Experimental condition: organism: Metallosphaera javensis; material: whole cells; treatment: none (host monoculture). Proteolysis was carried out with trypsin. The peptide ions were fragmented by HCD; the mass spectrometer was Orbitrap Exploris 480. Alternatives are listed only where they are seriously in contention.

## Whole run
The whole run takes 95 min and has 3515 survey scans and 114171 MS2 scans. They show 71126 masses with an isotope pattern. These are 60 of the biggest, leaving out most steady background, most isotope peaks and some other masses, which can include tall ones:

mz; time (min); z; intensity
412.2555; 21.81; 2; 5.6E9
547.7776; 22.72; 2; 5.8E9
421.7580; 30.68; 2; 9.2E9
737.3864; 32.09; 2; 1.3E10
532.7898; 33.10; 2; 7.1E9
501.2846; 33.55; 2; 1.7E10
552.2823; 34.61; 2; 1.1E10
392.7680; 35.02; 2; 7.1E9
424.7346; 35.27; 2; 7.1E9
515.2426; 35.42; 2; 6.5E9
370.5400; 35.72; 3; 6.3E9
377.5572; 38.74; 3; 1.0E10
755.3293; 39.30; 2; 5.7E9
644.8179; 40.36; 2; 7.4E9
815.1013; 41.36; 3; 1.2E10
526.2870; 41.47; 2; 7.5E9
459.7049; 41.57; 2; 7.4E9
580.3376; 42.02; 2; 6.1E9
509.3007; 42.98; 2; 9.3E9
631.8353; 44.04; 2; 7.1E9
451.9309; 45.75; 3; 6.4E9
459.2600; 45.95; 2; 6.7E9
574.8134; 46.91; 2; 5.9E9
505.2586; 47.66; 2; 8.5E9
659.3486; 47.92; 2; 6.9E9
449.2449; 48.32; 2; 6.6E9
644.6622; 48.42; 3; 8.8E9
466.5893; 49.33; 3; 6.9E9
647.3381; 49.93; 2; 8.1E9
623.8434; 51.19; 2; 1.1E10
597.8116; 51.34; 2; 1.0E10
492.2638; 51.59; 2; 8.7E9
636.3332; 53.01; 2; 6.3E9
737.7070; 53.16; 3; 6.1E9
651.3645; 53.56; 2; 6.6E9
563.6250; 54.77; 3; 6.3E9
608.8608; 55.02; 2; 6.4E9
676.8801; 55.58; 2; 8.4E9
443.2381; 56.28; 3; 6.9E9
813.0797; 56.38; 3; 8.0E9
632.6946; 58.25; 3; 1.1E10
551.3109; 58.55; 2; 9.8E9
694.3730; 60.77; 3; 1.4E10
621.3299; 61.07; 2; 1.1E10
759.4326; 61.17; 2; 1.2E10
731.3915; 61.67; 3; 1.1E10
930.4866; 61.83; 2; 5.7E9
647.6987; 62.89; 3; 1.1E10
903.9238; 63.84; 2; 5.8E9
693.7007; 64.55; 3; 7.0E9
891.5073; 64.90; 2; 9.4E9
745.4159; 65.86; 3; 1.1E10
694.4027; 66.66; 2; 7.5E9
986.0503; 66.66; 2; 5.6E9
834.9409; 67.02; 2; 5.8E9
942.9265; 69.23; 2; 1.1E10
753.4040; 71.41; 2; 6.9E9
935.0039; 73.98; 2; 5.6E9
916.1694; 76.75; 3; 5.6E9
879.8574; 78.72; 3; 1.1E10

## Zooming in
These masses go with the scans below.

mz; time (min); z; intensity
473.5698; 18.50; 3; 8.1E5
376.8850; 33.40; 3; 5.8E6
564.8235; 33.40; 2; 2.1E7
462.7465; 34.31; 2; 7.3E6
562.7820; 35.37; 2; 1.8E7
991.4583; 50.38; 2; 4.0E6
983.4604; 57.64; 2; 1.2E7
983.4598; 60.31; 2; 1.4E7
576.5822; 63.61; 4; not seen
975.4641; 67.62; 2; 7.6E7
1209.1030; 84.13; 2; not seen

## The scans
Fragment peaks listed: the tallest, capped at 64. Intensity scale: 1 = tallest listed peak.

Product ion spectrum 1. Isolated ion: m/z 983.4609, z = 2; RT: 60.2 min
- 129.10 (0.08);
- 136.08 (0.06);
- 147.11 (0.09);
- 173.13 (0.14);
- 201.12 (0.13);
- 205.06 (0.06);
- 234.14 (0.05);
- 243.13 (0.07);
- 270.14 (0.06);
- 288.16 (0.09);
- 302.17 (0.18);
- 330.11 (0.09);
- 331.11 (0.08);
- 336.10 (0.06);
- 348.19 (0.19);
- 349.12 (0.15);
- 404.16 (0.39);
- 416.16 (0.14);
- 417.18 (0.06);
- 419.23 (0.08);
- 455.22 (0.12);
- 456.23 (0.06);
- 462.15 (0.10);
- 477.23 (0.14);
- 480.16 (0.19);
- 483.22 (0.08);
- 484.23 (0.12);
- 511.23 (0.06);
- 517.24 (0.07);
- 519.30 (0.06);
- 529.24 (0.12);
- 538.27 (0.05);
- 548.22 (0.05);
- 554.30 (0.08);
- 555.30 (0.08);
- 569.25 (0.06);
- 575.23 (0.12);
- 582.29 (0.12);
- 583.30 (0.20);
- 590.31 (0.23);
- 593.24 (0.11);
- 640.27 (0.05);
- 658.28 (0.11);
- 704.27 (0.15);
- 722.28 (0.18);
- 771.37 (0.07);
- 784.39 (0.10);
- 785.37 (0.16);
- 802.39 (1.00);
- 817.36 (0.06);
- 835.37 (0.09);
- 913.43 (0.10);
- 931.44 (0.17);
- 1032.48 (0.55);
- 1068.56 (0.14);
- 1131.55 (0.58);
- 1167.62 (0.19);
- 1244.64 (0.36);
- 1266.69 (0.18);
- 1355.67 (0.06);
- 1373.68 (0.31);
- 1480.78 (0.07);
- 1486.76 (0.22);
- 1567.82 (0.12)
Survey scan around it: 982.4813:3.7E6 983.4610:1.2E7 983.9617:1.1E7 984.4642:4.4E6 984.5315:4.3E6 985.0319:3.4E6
Ion assignments: 147.11 = y1 | 234.14 = y2 | 348.19 = y3 | 477.23 = y4 | 590.31 = y5 | 802.39 = y7 | 931.44 = y8 | 1032.48 = y9 | 1131.55 = y10 | 1244.64 = y11 | 1373.68 = y12 | 1486.76 = y13 | 349.12 = b4 | 480.16 = b5 | 593.24 = b6 | 722.28 = b7 | 835.37 = b8 | 129.10 = y1-H2O | 784.39 = y7-H2O | 785.37 = y7-NH3 | 913.43 = y8-H2O | 1355.67 = y12-H2O | 331.11 = b4-H2O | 416.16 = b5-CH4SO | 462.15 = b5-H2O | 529.24 = b6-CH4SO | 575.23 = b6-H2O | 658.28 = b7-CH4SO | 704.27 = b7-H2O | 771.37 = b8-CH4SO | 817.36 = b8-H2O | 173.13 = internal VT-CO | 201.12 = internal VT | 205.06 = internal GM[Oxidation] | 243.13 = internal LE | 336.10 = internal M[Oxidation]GM | 455.22 = internal EPDL | 569.25 = internal PDLEN
Putative IDs:
1) SGM[Oxidation]GMLEIVTEPDLENSK (95%)

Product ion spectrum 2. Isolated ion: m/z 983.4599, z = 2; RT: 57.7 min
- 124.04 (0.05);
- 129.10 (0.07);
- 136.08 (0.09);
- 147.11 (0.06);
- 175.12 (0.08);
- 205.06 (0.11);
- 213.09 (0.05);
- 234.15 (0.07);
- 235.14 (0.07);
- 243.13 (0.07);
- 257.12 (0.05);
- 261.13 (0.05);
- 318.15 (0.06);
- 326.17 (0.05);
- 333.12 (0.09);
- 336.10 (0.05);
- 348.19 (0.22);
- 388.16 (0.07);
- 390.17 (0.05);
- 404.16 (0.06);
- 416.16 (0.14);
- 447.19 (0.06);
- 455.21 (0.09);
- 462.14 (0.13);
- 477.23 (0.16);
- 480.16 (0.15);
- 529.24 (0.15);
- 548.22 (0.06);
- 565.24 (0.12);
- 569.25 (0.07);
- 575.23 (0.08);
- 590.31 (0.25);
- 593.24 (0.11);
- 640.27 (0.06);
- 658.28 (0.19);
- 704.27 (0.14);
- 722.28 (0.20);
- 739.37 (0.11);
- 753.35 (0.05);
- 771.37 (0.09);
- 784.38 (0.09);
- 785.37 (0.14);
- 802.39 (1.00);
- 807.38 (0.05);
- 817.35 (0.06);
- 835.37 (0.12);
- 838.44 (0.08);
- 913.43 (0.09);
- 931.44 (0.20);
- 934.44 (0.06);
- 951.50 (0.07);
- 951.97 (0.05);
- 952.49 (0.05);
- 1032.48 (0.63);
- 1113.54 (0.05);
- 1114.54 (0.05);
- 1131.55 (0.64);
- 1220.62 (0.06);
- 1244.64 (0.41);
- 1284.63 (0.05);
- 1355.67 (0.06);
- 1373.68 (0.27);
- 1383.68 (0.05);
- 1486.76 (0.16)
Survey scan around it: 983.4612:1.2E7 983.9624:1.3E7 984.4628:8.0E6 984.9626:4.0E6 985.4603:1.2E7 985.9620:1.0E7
The same precursor as scan 1, but 3 min earlier. A modification may sit on another residue here, which would move the fragments between the two sites. The peaks in common include scan 1's y5, y7, y8, y9, y10, y11, y12 and y13.
Ion assignments: 147.11 = y1 | 234.15 = y2 | 348.19 = y3 | 477.23 = y4 | 590.31 = y5 | 802.39 = y7 | 931.44 = y8 | 1032.48 = y9 | 1131.55 = y10 | 1244.64 = y11 | 1373.68 = y12 | 1486.76 = y13 | 333.12 = b4 | 480.16 = b5 | 593.24 = b6 | 722.28 = b7 | 835.37 = b8 | 934.44 = b9 | 129.10 = y1-H2O | 784.38 = y7-H2O | 785.37 = y7-NH3 | 913.43 = y8-H2O | 1113.54 = y10-H2O | 1114.54 = y10-NH3 | 1355.67 = y12-H2O | 416.16 = b5-CH4SO | 462.14 = b5-H2O | 529.24 = b6-CH4SO | 575.23 = b6-H2O | 658.28 = b7-CH4SO | 704.27 = b7-H2O | 771.37 = b8-CH4SO | 817.35 = b8-H2O | 565.24 = a6 | 807.38 = a8 | 205.06 = internal GM[Oxidation] | 213.09 = internal PD | 243.13 = internal LE | 261.13 = internal M[Oxidation]L | 318.15 = internal GM[Oxidation]L | 326.17 = internal PDL | 336.10 = internal MGM[Oxidation] | 390.17 = internal M[Oxidation]LE | 447.19 = internal GM[Oxidation]LE | 455.21 = internal EPDL | 569.25 = internal PDLEN
Putative IDs:
1) SGMGM[Oxidation]LEIVTEPDLENSK (95%)

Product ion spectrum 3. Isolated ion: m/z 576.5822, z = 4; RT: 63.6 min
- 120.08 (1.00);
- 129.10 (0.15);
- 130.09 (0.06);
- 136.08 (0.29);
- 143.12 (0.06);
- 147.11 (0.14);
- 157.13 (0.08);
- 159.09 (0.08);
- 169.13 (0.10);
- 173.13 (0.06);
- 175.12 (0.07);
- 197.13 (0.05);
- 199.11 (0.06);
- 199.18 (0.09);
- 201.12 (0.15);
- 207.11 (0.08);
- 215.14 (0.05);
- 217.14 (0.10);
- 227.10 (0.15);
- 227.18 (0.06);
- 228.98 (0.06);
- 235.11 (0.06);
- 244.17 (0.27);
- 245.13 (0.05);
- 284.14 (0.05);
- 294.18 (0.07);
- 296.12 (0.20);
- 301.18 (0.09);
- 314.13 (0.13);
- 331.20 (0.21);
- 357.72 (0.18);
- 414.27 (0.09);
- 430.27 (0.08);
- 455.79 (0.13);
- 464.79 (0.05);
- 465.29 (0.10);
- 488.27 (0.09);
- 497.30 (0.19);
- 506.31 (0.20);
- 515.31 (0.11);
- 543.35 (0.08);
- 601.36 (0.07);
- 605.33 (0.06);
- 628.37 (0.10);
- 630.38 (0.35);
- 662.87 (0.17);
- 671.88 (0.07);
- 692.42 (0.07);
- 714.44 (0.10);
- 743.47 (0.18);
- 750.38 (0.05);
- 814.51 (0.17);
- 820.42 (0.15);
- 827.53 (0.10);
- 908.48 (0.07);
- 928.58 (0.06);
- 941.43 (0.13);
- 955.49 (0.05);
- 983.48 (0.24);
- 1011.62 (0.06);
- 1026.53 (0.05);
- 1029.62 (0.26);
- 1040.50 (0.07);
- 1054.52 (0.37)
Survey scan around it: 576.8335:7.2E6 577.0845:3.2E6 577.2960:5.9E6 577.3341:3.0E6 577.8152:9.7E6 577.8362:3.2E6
Ion assignments: 147.11 = y1 | 244.17 = y2 | 331.20 = y3 | 430.27 = y4 | 543.35 = y5 | 630.38 = y6 | 743.47 = y7 | 814.51 = y8 | 488.27 = b4 | 601.36 = b5 | 301.18 = b5^2 | 201.12 = b5^3 | 714.44 = b6 | 357.72 = b6^2 | 827.53 = b7 | 414.27 = b7^2 | 928.58 = b8 | 464.79 = b8^2 | 1029.62 = b9 | 515.31 = b9^2 | 628.37 = b11^2 | 671.88 = b12^2 | 129.10 = y1-H2O | 130.09 = y1-NH3 | 455.79 = b8-H2O^2 | 1011.62 = b9-H2O | 506.31 = b9-H2O^2 | 662.87 = b12-H2O^2 | 197.13 = internal IT-H2O | 199.11 = internal TP | 199.18 = internal IL-CO | 215.14 = internal IT | 227.10 = internal PE | 227.18 = internal IL | 296.12 = internal PES-H2O | 314.13 = internal PES | 120.08 = immonium F
Putative IDs:
1) RPPHILITTPESFAISLVSPK (99%)

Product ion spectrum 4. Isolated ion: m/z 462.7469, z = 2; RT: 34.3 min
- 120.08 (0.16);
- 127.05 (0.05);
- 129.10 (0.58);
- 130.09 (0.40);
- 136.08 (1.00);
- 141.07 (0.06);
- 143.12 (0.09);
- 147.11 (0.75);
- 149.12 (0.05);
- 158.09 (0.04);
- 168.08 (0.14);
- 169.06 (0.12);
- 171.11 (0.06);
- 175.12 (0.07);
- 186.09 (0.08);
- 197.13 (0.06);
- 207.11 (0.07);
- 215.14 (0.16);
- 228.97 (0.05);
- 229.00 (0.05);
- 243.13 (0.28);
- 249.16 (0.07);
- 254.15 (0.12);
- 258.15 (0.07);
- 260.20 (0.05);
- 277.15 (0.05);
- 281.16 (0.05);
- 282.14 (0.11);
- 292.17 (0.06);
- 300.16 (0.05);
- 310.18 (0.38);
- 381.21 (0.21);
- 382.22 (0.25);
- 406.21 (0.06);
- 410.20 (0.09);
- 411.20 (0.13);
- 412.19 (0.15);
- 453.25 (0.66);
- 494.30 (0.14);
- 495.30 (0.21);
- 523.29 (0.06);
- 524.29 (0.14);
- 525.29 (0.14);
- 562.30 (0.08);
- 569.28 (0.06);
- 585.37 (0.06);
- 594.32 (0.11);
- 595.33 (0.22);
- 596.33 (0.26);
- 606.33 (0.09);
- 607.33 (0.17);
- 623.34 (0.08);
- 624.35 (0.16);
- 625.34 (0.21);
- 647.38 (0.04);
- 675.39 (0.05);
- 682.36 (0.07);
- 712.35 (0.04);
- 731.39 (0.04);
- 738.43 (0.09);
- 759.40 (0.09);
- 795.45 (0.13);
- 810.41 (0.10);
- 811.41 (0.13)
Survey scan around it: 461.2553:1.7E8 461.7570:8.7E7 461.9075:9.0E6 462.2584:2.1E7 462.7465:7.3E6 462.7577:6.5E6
Ion assignments: 147.11 = y1 | 406.21 = y3 | 569.28 = y4 | 682.36 = y5 | 811.41 = y6 | 243.13 = b2 | 129.10 = y1-H2O | 130.09 = y1-NH3 | 258.15 = y2-NH3 | 215.14 = a2 | 136.08 = immonium Y
Putative IDs:
1) IELYMQK (85%)

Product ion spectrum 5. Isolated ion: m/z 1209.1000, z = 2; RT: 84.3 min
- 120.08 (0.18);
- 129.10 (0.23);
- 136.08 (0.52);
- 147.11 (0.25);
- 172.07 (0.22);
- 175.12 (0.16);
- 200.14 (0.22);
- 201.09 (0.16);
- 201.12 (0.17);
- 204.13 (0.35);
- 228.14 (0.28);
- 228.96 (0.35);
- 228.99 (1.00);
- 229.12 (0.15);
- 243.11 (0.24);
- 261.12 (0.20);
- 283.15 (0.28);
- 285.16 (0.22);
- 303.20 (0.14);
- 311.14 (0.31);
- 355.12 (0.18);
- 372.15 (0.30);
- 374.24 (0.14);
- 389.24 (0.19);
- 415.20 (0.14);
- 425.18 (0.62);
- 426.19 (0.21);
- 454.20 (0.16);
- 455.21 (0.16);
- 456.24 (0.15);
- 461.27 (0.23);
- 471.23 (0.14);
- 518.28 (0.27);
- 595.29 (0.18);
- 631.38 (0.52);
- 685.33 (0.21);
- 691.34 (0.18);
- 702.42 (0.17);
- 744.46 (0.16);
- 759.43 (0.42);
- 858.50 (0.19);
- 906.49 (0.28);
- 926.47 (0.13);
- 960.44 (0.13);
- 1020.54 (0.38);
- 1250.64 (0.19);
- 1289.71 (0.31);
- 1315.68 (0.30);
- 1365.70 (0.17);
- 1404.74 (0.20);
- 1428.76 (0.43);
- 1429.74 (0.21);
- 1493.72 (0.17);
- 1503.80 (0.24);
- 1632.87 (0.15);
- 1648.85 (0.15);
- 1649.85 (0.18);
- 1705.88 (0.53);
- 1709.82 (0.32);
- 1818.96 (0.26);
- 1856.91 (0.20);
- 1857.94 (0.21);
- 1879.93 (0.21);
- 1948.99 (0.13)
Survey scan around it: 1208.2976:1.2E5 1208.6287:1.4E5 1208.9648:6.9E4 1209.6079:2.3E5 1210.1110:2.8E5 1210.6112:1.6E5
Ion assignments: 147.11 = y1 | 204.13 = y2 | 303.20 = y3 | 374.24 = y4 | 461.27 = y5 | 631.38 = y7 | 702.42 = y8 | 759.43 = y9 | 906.49 = y10 | 1020.54 = y11 | 1250.64 = y13 | 1365.70 = y14 | 1493.72 = y15 | 1709.82 = y17 | 1879.93 = y19 | 311.14 = b2 | 425.18 = b3 | 595.29 = b5 | 129.10 = y1-H2O | 691.34 = b6-NH3 | 283.15 = a2 | 228.14 = internal AVG | 285.16 = internal NIG | 120.08 = immonium F | 136.08 = immonium Y
Putative IDs:
1) YFNIGISEQDMVNFGAGLSAVGK (90%)

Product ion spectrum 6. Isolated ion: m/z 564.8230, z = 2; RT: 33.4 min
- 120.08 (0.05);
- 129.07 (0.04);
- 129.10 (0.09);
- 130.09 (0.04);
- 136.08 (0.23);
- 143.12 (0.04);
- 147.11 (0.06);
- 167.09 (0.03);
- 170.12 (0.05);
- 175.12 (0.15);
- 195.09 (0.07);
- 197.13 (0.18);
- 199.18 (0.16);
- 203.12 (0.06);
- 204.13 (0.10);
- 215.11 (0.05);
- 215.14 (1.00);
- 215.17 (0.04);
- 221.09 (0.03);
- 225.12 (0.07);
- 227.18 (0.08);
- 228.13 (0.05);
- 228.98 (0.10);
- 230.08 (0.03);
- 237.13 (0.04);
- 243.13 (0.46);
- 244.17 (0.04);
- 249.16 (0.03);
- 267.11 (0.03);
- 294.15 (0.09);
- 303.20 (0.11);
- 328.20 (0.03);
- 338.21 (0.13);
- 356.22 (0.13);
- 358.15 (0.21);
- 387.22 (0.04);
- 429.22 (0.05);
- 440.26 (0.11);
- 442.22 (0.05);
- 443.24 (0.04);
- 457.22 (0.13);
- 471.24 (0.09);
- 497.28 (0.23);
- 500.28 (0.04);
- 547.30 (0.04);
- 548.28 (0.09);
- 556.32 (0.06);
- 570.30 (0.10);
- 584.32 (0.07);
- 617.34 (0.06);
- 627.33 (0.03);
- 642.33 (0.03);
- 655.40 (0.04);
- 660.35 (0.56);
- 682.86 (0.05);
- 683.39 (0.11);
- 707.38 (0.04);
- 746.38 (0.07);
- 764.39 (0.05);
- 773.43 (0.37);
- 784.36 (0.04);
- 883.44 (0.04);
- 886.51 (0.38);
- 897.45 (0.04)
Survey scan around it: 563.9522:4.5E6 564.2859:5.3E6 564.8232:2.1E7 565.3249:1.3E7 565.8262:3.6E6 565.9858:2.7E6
Ion assignments: 147.11 = y1 | 204.13 = y2 | 303.20 = y3 | 440.26 = y4 | 497.28 = y5 | 660.35 = y6 | 773.43 = y7 | 387.22 = y7^2 | 886.51 = y8 | 243.13 = b2 | 356.22 = b3 | 129.10 = y1-H2O | 130.09 = y1-NH3 | 225.12 = b2-H2O | 338.21 = b3-H2O | 215.14 = a2 | 167.09 = internal GH-CO | 195.09 = internal GH | 199.18 = internal IL-CO | 221.09 = internal YG | 227.18 = internal IL | 237.13 = internal HV | 294.15 = internal GHV | 358.15 = internal YGH | 457.22 = internal YGHV | 471.24 = internal LYGH | 136.08 = immonium Y
Putative IDs:
1) EILLYGHVGK (99%)

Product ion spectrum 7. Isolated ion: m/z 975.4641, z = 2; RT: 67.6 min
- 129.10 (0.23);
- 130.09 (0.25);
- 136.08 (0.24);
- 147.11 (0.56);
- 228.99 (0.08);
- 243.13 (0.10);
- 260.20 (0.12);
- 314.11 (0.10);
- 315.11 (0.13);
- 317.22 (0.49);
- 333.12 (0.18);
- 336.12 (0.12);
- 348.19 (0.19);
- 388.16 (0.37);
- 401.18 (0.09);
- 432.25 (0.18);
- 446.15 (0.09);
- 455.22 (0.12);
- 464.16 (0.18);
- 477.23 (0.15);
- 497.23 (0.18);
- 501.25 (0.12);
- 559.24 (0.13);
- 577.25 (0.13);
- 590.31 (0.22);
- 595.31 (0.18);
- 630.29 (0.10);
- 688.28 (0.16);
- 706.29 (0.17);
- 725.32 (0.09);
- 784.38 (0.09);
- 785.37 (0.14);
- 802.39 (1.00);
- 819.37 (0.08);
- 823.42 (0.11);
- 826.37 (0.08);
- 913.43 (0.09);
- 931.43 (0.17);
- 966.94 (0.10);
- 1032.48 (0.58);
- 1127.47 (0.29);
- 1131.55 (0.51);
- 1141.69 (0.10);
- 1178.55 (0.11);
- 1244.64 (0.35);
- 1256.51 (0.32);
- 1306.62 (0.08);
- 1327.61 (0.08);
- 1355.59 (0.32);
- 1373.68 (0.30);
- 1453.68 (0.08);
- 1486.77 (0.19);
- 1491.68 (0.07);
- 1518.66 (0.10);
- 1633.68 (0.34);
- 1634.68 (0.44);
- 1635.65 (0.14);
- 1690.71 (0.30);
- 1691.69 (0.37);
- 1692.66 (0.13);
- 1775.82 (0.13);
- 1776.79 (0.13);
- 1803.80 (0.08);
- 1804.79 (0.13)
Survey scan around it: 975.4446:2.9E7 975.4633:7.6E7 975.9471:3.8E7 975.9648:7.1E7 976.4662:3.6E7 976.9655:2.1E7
Compared with scan 2, this peptide measures about 15.99 Da lighter. The peaks in common include scan 2's y5, y7, y8, y9, y10, y11, y12 and y13. Moved by the same mass: scan 2's b5 to 464.16, b6 to 577.25, b7 to 706.29, b8 to 819.37.
Ion assignments: 147.11 = y1 | 348.19 = y3 | 477.23 = y4 | 590.31 = y5 | 802.39 = y7 | 931.43 = y8 | 1032.48 = y9 | 1131.55 = y10 | 1244.64 = y11 | 1373.68 = y12 | 1486.77 = y13 | 333.12 = b4 | 464.16 = b5 | 577.25 = b6 | 706.29 = b7 | 819.37 = b8 | 1803.80 = b17 | 129.10 = y1-H2O | 130.09 = y1-NH3 | 784.38 = y7-H2O | 785.37 = y7-NH3 | 913.43 = y8-H2O | 315.11 = b4-H2O | 446.15 = b5-H2O | 559.24 = b6-H2O | 688.28 = b7-H2O | 1775.82 = a17 | 966.94 = prec-NH3^2 | 243.13 = internal LE | 455.22 = internal EPDL | 1804.79 = b17 13C
Putative IDs:
1) SGMGMLEIVTEPDLENSK (99%)

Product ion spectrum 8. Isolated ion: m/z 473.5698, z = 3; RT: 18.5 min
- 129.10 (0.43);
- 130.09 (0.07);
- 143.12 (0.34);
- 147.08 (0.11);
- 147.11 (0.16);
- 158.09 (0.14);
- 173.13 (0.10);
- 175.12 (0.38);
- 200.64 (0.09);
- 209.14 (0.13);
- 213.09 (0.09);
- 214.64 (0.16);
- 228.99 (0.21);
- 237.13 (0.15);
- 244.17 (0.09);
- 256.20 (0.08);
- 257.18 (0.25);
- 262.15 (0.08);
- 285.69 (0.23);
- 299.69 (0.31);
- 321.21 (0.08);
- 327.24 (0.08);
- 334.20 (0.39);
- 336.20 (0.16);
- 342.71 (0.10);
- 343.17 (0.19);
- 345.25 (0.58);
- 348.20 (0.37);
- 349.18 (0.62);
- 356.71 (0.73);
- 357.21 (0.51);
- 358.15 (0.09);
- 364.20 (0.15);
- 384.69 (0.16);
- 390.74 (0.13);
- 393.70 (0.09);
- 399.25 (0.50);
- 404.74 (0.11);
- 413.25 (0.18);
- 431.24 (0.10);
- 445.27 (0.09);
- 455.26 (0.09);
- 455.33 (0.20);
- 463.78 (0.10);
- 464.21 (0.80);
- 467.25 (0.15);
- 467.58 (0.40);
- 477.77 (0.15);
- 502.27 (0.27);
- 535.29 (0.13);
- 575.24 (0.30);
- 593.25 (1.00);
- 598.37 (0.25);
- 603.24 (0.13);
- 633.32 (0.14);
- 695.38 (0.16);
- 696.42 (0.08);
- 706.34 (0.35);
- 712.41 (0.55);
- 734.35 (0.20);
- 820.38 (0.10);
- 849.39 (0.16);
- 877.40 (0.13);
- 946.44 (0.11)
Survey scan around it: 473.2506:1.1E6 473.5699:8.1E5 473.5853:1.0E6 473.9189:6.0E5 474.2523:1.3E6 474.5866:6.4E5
Ion assignments: 175.12 = y1 | 431.24 = y4 | 502.27 = y5 | 633.32 = y6 | 734.35 = y7 | 849.39 = y8 | 946.44 = y9 | 237.13 = b2 | 336.20 = b3 | 343.17 = b6^2 | 393.70 = b7^2 | 158.09 = y1-NH3 | 384.69 = b7-H2O^2 | 209.14 = a2
Putative IDs:
1) HVVHPDTMAAANR (99%)

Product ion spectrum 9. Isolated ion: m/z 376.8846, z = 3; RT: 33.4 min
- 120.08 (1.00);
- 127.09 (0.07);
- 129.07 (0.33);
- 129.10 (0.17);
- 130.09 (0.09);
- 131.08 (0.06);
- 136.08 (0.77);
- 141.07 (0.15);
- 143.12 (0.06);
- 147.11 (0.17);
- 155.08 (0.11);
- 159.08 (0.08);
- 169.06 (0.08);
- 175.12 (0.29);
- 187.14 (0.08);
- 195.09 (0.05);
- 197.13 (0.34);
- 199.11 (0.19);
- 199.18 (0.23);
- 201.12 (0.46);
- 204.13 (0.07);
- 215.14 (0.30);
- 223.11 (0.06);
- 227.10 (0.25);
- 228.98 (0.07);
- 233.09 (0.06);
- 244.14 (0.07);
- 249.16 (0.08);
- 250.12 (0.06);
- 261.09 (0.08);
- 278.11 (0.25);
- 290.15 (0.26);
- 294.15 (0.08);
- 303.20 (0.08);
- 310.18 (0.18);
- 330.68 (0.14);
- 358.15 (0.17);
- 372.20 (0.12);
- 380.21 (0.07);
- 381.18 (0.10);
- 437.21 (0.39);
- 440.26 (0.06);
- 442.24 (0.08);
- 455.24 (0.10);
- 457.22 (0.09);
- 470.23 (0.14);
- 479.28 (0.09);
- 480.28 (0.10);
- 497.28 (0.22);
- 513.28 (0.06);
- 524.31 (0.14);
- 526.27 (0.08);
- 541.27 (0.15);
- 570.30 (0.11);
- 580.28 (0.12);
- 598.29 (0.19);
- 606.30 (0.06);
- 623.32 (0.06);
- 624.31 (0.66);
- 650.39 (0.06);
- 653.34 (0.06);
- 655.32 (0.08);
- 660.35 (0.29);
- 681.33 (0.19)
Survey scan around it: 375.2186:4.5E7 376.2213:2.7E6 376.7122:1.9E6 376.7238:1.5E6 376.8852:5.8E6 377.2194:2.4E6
Same neutral mass as scan 6, at another charge and at about the same time. Shared peaks include that scan's y1, y2, y3, y4, y5 and y6.
Ion assignments: 147.11 = y1 | 204.13 = y2 | 303.20 = y3 | 440.26 = y4 | 497.28 = y5 | 660.35 = y6 | 330.68 = y6^2 | 129.10 = y1-H2O | 130.09 = y1-NH3 | 215.14 = a2 | 294.15 = internal GHV | 358.15 = internal YGH | 457.22 = internal YGHV | 136.08 = immonium Y
Putative IDs:
1) EILLYGHVGK (99%)

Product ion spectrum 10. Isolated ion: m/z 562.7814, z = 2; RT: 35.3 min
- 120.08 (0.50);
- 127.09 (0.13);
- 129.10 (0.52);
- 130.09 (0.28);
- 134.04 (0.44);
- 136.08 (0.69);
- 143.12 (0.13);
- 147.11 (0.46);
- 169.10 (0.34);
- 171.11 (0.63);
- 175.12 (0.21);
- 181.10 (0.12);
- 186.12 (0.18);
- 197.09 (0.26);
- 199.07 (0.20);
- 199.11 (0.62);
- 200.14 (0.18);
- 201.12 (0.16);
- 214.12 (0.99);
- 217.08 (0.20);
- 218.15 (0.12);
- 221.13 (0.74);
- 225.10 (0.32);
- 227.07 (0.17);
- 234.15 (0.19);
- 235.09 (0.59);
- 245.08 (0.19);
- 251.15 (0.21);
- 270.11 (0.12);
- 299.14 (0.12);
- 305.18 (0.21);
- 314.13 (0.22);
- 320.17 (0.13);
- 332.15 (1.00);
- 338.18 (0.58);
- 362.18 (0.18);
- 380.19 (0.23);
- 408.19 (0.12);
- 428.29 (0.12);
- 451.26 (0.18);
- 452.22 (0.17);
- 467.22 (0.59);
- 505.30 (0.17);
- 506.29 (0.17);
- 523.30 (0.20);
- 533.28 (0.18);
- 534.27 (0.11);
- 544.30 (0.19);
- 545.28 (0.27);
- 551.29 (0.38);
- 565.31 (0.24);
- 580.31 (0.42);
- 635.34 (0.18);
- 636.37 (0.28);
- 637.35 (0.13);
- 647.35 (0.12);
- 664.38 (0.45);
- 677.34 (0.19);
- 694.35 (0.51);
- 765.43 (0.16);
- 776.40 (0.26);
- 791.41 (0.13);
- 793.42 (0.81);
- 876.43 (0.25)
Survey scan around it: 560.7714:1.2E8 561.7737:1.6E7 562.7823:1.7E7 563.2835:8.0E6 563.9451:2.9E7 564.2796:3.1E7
Ion assignments: 134.04 = y1 | 235.09 = y2 | 332.15 = y3 | 214.12 = b2 | 551.29 = b5 | 664.38 = b6 | 793.42 = b7 | 217.08 = y2-H2O | 314.13 = y3-H2O | 197.09 = b2-NH3 | 533.28 = b5-H2O | 534.27 = b5-NH3 | 647.35 = b6-NH3 | 776.40 = b7-NH3 | 186.12 = a2 | 523.30 = a5 | 765.43 = a7 | 320.17 = internal ISH-H2O | 338.18 = internal ISH | 362.18 = internal HLE-H2O | 380.19 = internal HLE | 451.26 = internal ISHL | 452.22 = internal NISH | 467.22 = internal SHLE
Putative IDs:
1) VNISHLEPTD (99%)

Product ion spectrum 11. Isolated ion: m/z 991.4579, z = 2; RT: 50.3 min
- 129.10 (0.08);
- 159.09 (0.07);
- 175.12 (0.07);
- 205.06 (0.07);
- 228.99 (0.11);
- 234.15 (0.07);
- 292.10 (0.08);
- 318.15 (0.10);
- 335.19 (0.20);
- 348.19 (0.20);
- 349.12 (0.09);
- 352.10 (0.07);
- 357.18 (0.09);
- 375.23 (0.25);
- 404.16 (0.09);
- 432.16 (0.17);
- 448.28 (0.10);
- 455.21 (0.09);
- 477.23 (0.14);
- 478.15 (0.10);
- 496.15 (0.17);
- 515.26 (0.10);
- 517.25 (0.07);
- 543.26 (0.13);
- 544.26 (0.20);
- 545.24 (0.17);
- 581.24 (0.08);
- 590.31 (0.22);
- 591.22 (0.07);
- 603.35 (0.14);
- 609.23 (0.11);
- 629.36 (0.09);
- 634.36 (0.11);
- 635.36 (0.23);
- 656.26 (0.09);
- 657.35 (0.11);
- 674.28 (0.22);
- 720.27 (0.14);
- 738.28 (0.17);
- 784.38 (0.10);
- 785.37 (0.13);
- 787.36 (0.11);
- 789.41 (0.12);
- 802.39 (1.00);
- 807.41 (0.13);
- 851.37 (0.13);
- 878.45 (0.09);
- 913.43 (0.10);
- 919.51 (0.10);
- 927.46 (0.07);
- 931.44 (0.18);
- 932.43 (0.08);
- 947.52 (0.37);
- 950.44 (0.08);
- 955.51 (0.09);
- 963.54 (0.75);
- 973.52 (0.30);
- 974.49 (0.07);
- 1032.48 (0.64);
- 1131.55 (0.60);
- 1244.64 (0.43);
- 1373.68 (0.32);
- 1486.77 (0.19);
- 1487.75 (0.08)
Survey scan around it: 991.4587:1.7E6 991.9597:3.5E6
Against scan 1, the neutral mass is about 15.99 Da heavier. Shared peaks include that scan's y5, y7, y8, y9, y10, y11, y12 and y13. Shifted by that mass: that scan's b5 to 496.15, b6 to 609.23, b7 to 738.28, b8 to 851.37.
Ion assignments: 234.15 = y2 | 348.19 = y3 | 477.23 = y4 | 590.31 = y5 | 802.39 = y7 | 931.44 = y8 | 1032.48 = y9 | 1131.55 = y10 | 1244.64 = y11 | 1373.68 = y12 | 1486.77 = y13 | 292.10 = b3 | 349.12 = b4 | 496.15 = b5 | 609.23 = b6 | 738.28 = b7 | 851.37 = b8 | 950.44 = b9 | 129.10 = y1-H2O | 784.38 = y7-H2O | 785.37 = y7-NH3 | 913.43 = y8-H2O | 432.16 = b5-CH4SO | 478.15 = b5-H2O | 545.24 = b6-CH4SO | 674.28 = b7-CH4SO | 720.27 = b7-H2O | 787.36 = b8-CH4SO | 932.43 = b9-H2O | 205.06 = internal GM[Oxidation] | 318.15 = internal GM[Oxidation]L | 352.10 = internal M[Oxidation]GM[Oxidation] | 357.18 = internal LEN | 455.21 = internal EPDL
Putative IDs:
1) SGM[Oxidation]GM[Oxidation]LEIVTEPDLENSK (99%)

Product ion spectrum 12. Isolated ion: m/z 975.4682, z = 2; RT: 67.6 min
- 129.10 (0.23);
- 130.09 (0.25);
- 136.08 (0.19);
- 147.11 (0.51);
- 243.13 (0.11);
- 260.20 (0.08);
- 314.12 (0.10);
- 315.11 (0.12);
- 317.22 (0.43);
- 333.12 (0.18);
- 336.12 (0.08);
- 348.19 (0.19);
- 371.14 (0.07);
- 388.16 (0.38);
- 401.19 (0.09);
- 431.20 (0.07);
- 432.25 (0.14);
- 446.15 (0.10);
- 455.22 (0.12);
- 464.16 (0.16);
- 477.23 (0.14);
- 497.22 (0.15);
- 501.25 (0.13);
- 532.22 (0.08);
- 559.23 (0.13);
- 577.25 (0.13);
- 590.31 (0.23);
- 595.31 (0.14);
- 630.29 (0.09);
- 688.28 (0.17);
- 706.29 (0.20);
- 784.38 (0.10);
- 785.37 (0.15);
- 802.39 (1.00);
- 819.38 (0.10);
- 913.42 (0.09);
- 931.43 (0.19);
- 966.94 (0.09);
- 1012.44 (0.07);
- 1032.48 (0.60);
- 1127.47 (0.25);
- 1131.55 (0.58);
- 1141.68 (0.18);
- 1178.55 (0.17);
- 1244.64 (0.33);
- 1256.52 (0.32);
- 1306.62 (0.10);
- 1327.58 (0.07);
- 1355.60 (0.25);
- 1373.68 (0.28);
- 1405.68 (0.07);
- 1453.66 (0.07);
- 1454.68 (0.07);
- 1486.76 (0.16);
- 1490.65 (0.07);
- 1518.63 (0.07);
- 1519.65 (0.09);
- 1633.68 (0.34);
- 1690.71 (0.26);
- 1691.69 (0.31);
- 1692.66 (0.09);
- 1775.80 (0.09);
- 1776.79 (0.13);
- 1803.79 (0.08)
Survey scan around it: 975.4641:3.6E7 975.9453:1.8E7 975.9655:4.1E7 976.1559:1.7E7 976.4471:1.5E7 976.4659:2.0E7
The same precursor as scan 7 and at about the same time. The peaks in common include scan 7's y5, y7, y8, y9, y10, y11, y12 and y13.
Ion assignments: 147.11 = y1 | 348.19 = y3 | 477.23 = y4 | 590.31 = y5 | 802.39 = y7 | 931.43 = y8 | 1032.48 = y9 | 1131.55 = y10 | 1244.64 = y11 | 1373.68 = y12 | 1486.76 = y13 | 333.12 = b4 | 464.16 = b5 | 577.25 = b6 | 706.29 = b7 | 819.38 = b8 | 129.10 = y1-H2O | 130.09 = y1-NH3 | 784.38 = y7-H2O | 785.37 = y7-NH3 | 913.42 = y8-H2O | 315.11 = b4-H2O | 559.23 = b6-H2O | 688.28 = b7-H2O | 243.13 = internal LE | 431.20 = internal GMLE | 455.22 = internal EPDL
Putative IDs:
1) SGMGMLEIVTEPDLENSK (90%)

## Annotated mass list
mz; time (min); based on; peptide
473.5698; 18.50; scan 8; HVVHPDTMAAANR
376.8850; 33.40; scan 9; EILLYGHVGK
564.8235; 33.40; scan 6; EILLYGHVGK
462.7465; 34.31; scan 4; IELYMQK
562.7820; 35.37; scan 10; VNISHLEPTD
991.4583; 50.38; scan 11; SGM[Oxidation]GM[Oxidation]LEIVTEPDLENSK
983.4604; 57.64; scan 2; SGMGM[Oxidation]LEIVTEPDLENSK
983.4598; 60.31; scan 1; SGM[Oxidation]GMLEIVTEPDLENSK
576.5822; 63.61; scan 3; RPPHILITTPESFAISLVSPK
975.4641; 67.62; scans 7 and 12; SGMGMLEIVTEPDLENSK
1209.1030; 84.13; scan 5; YFNIGISEQDMVNFGAGLSAVGK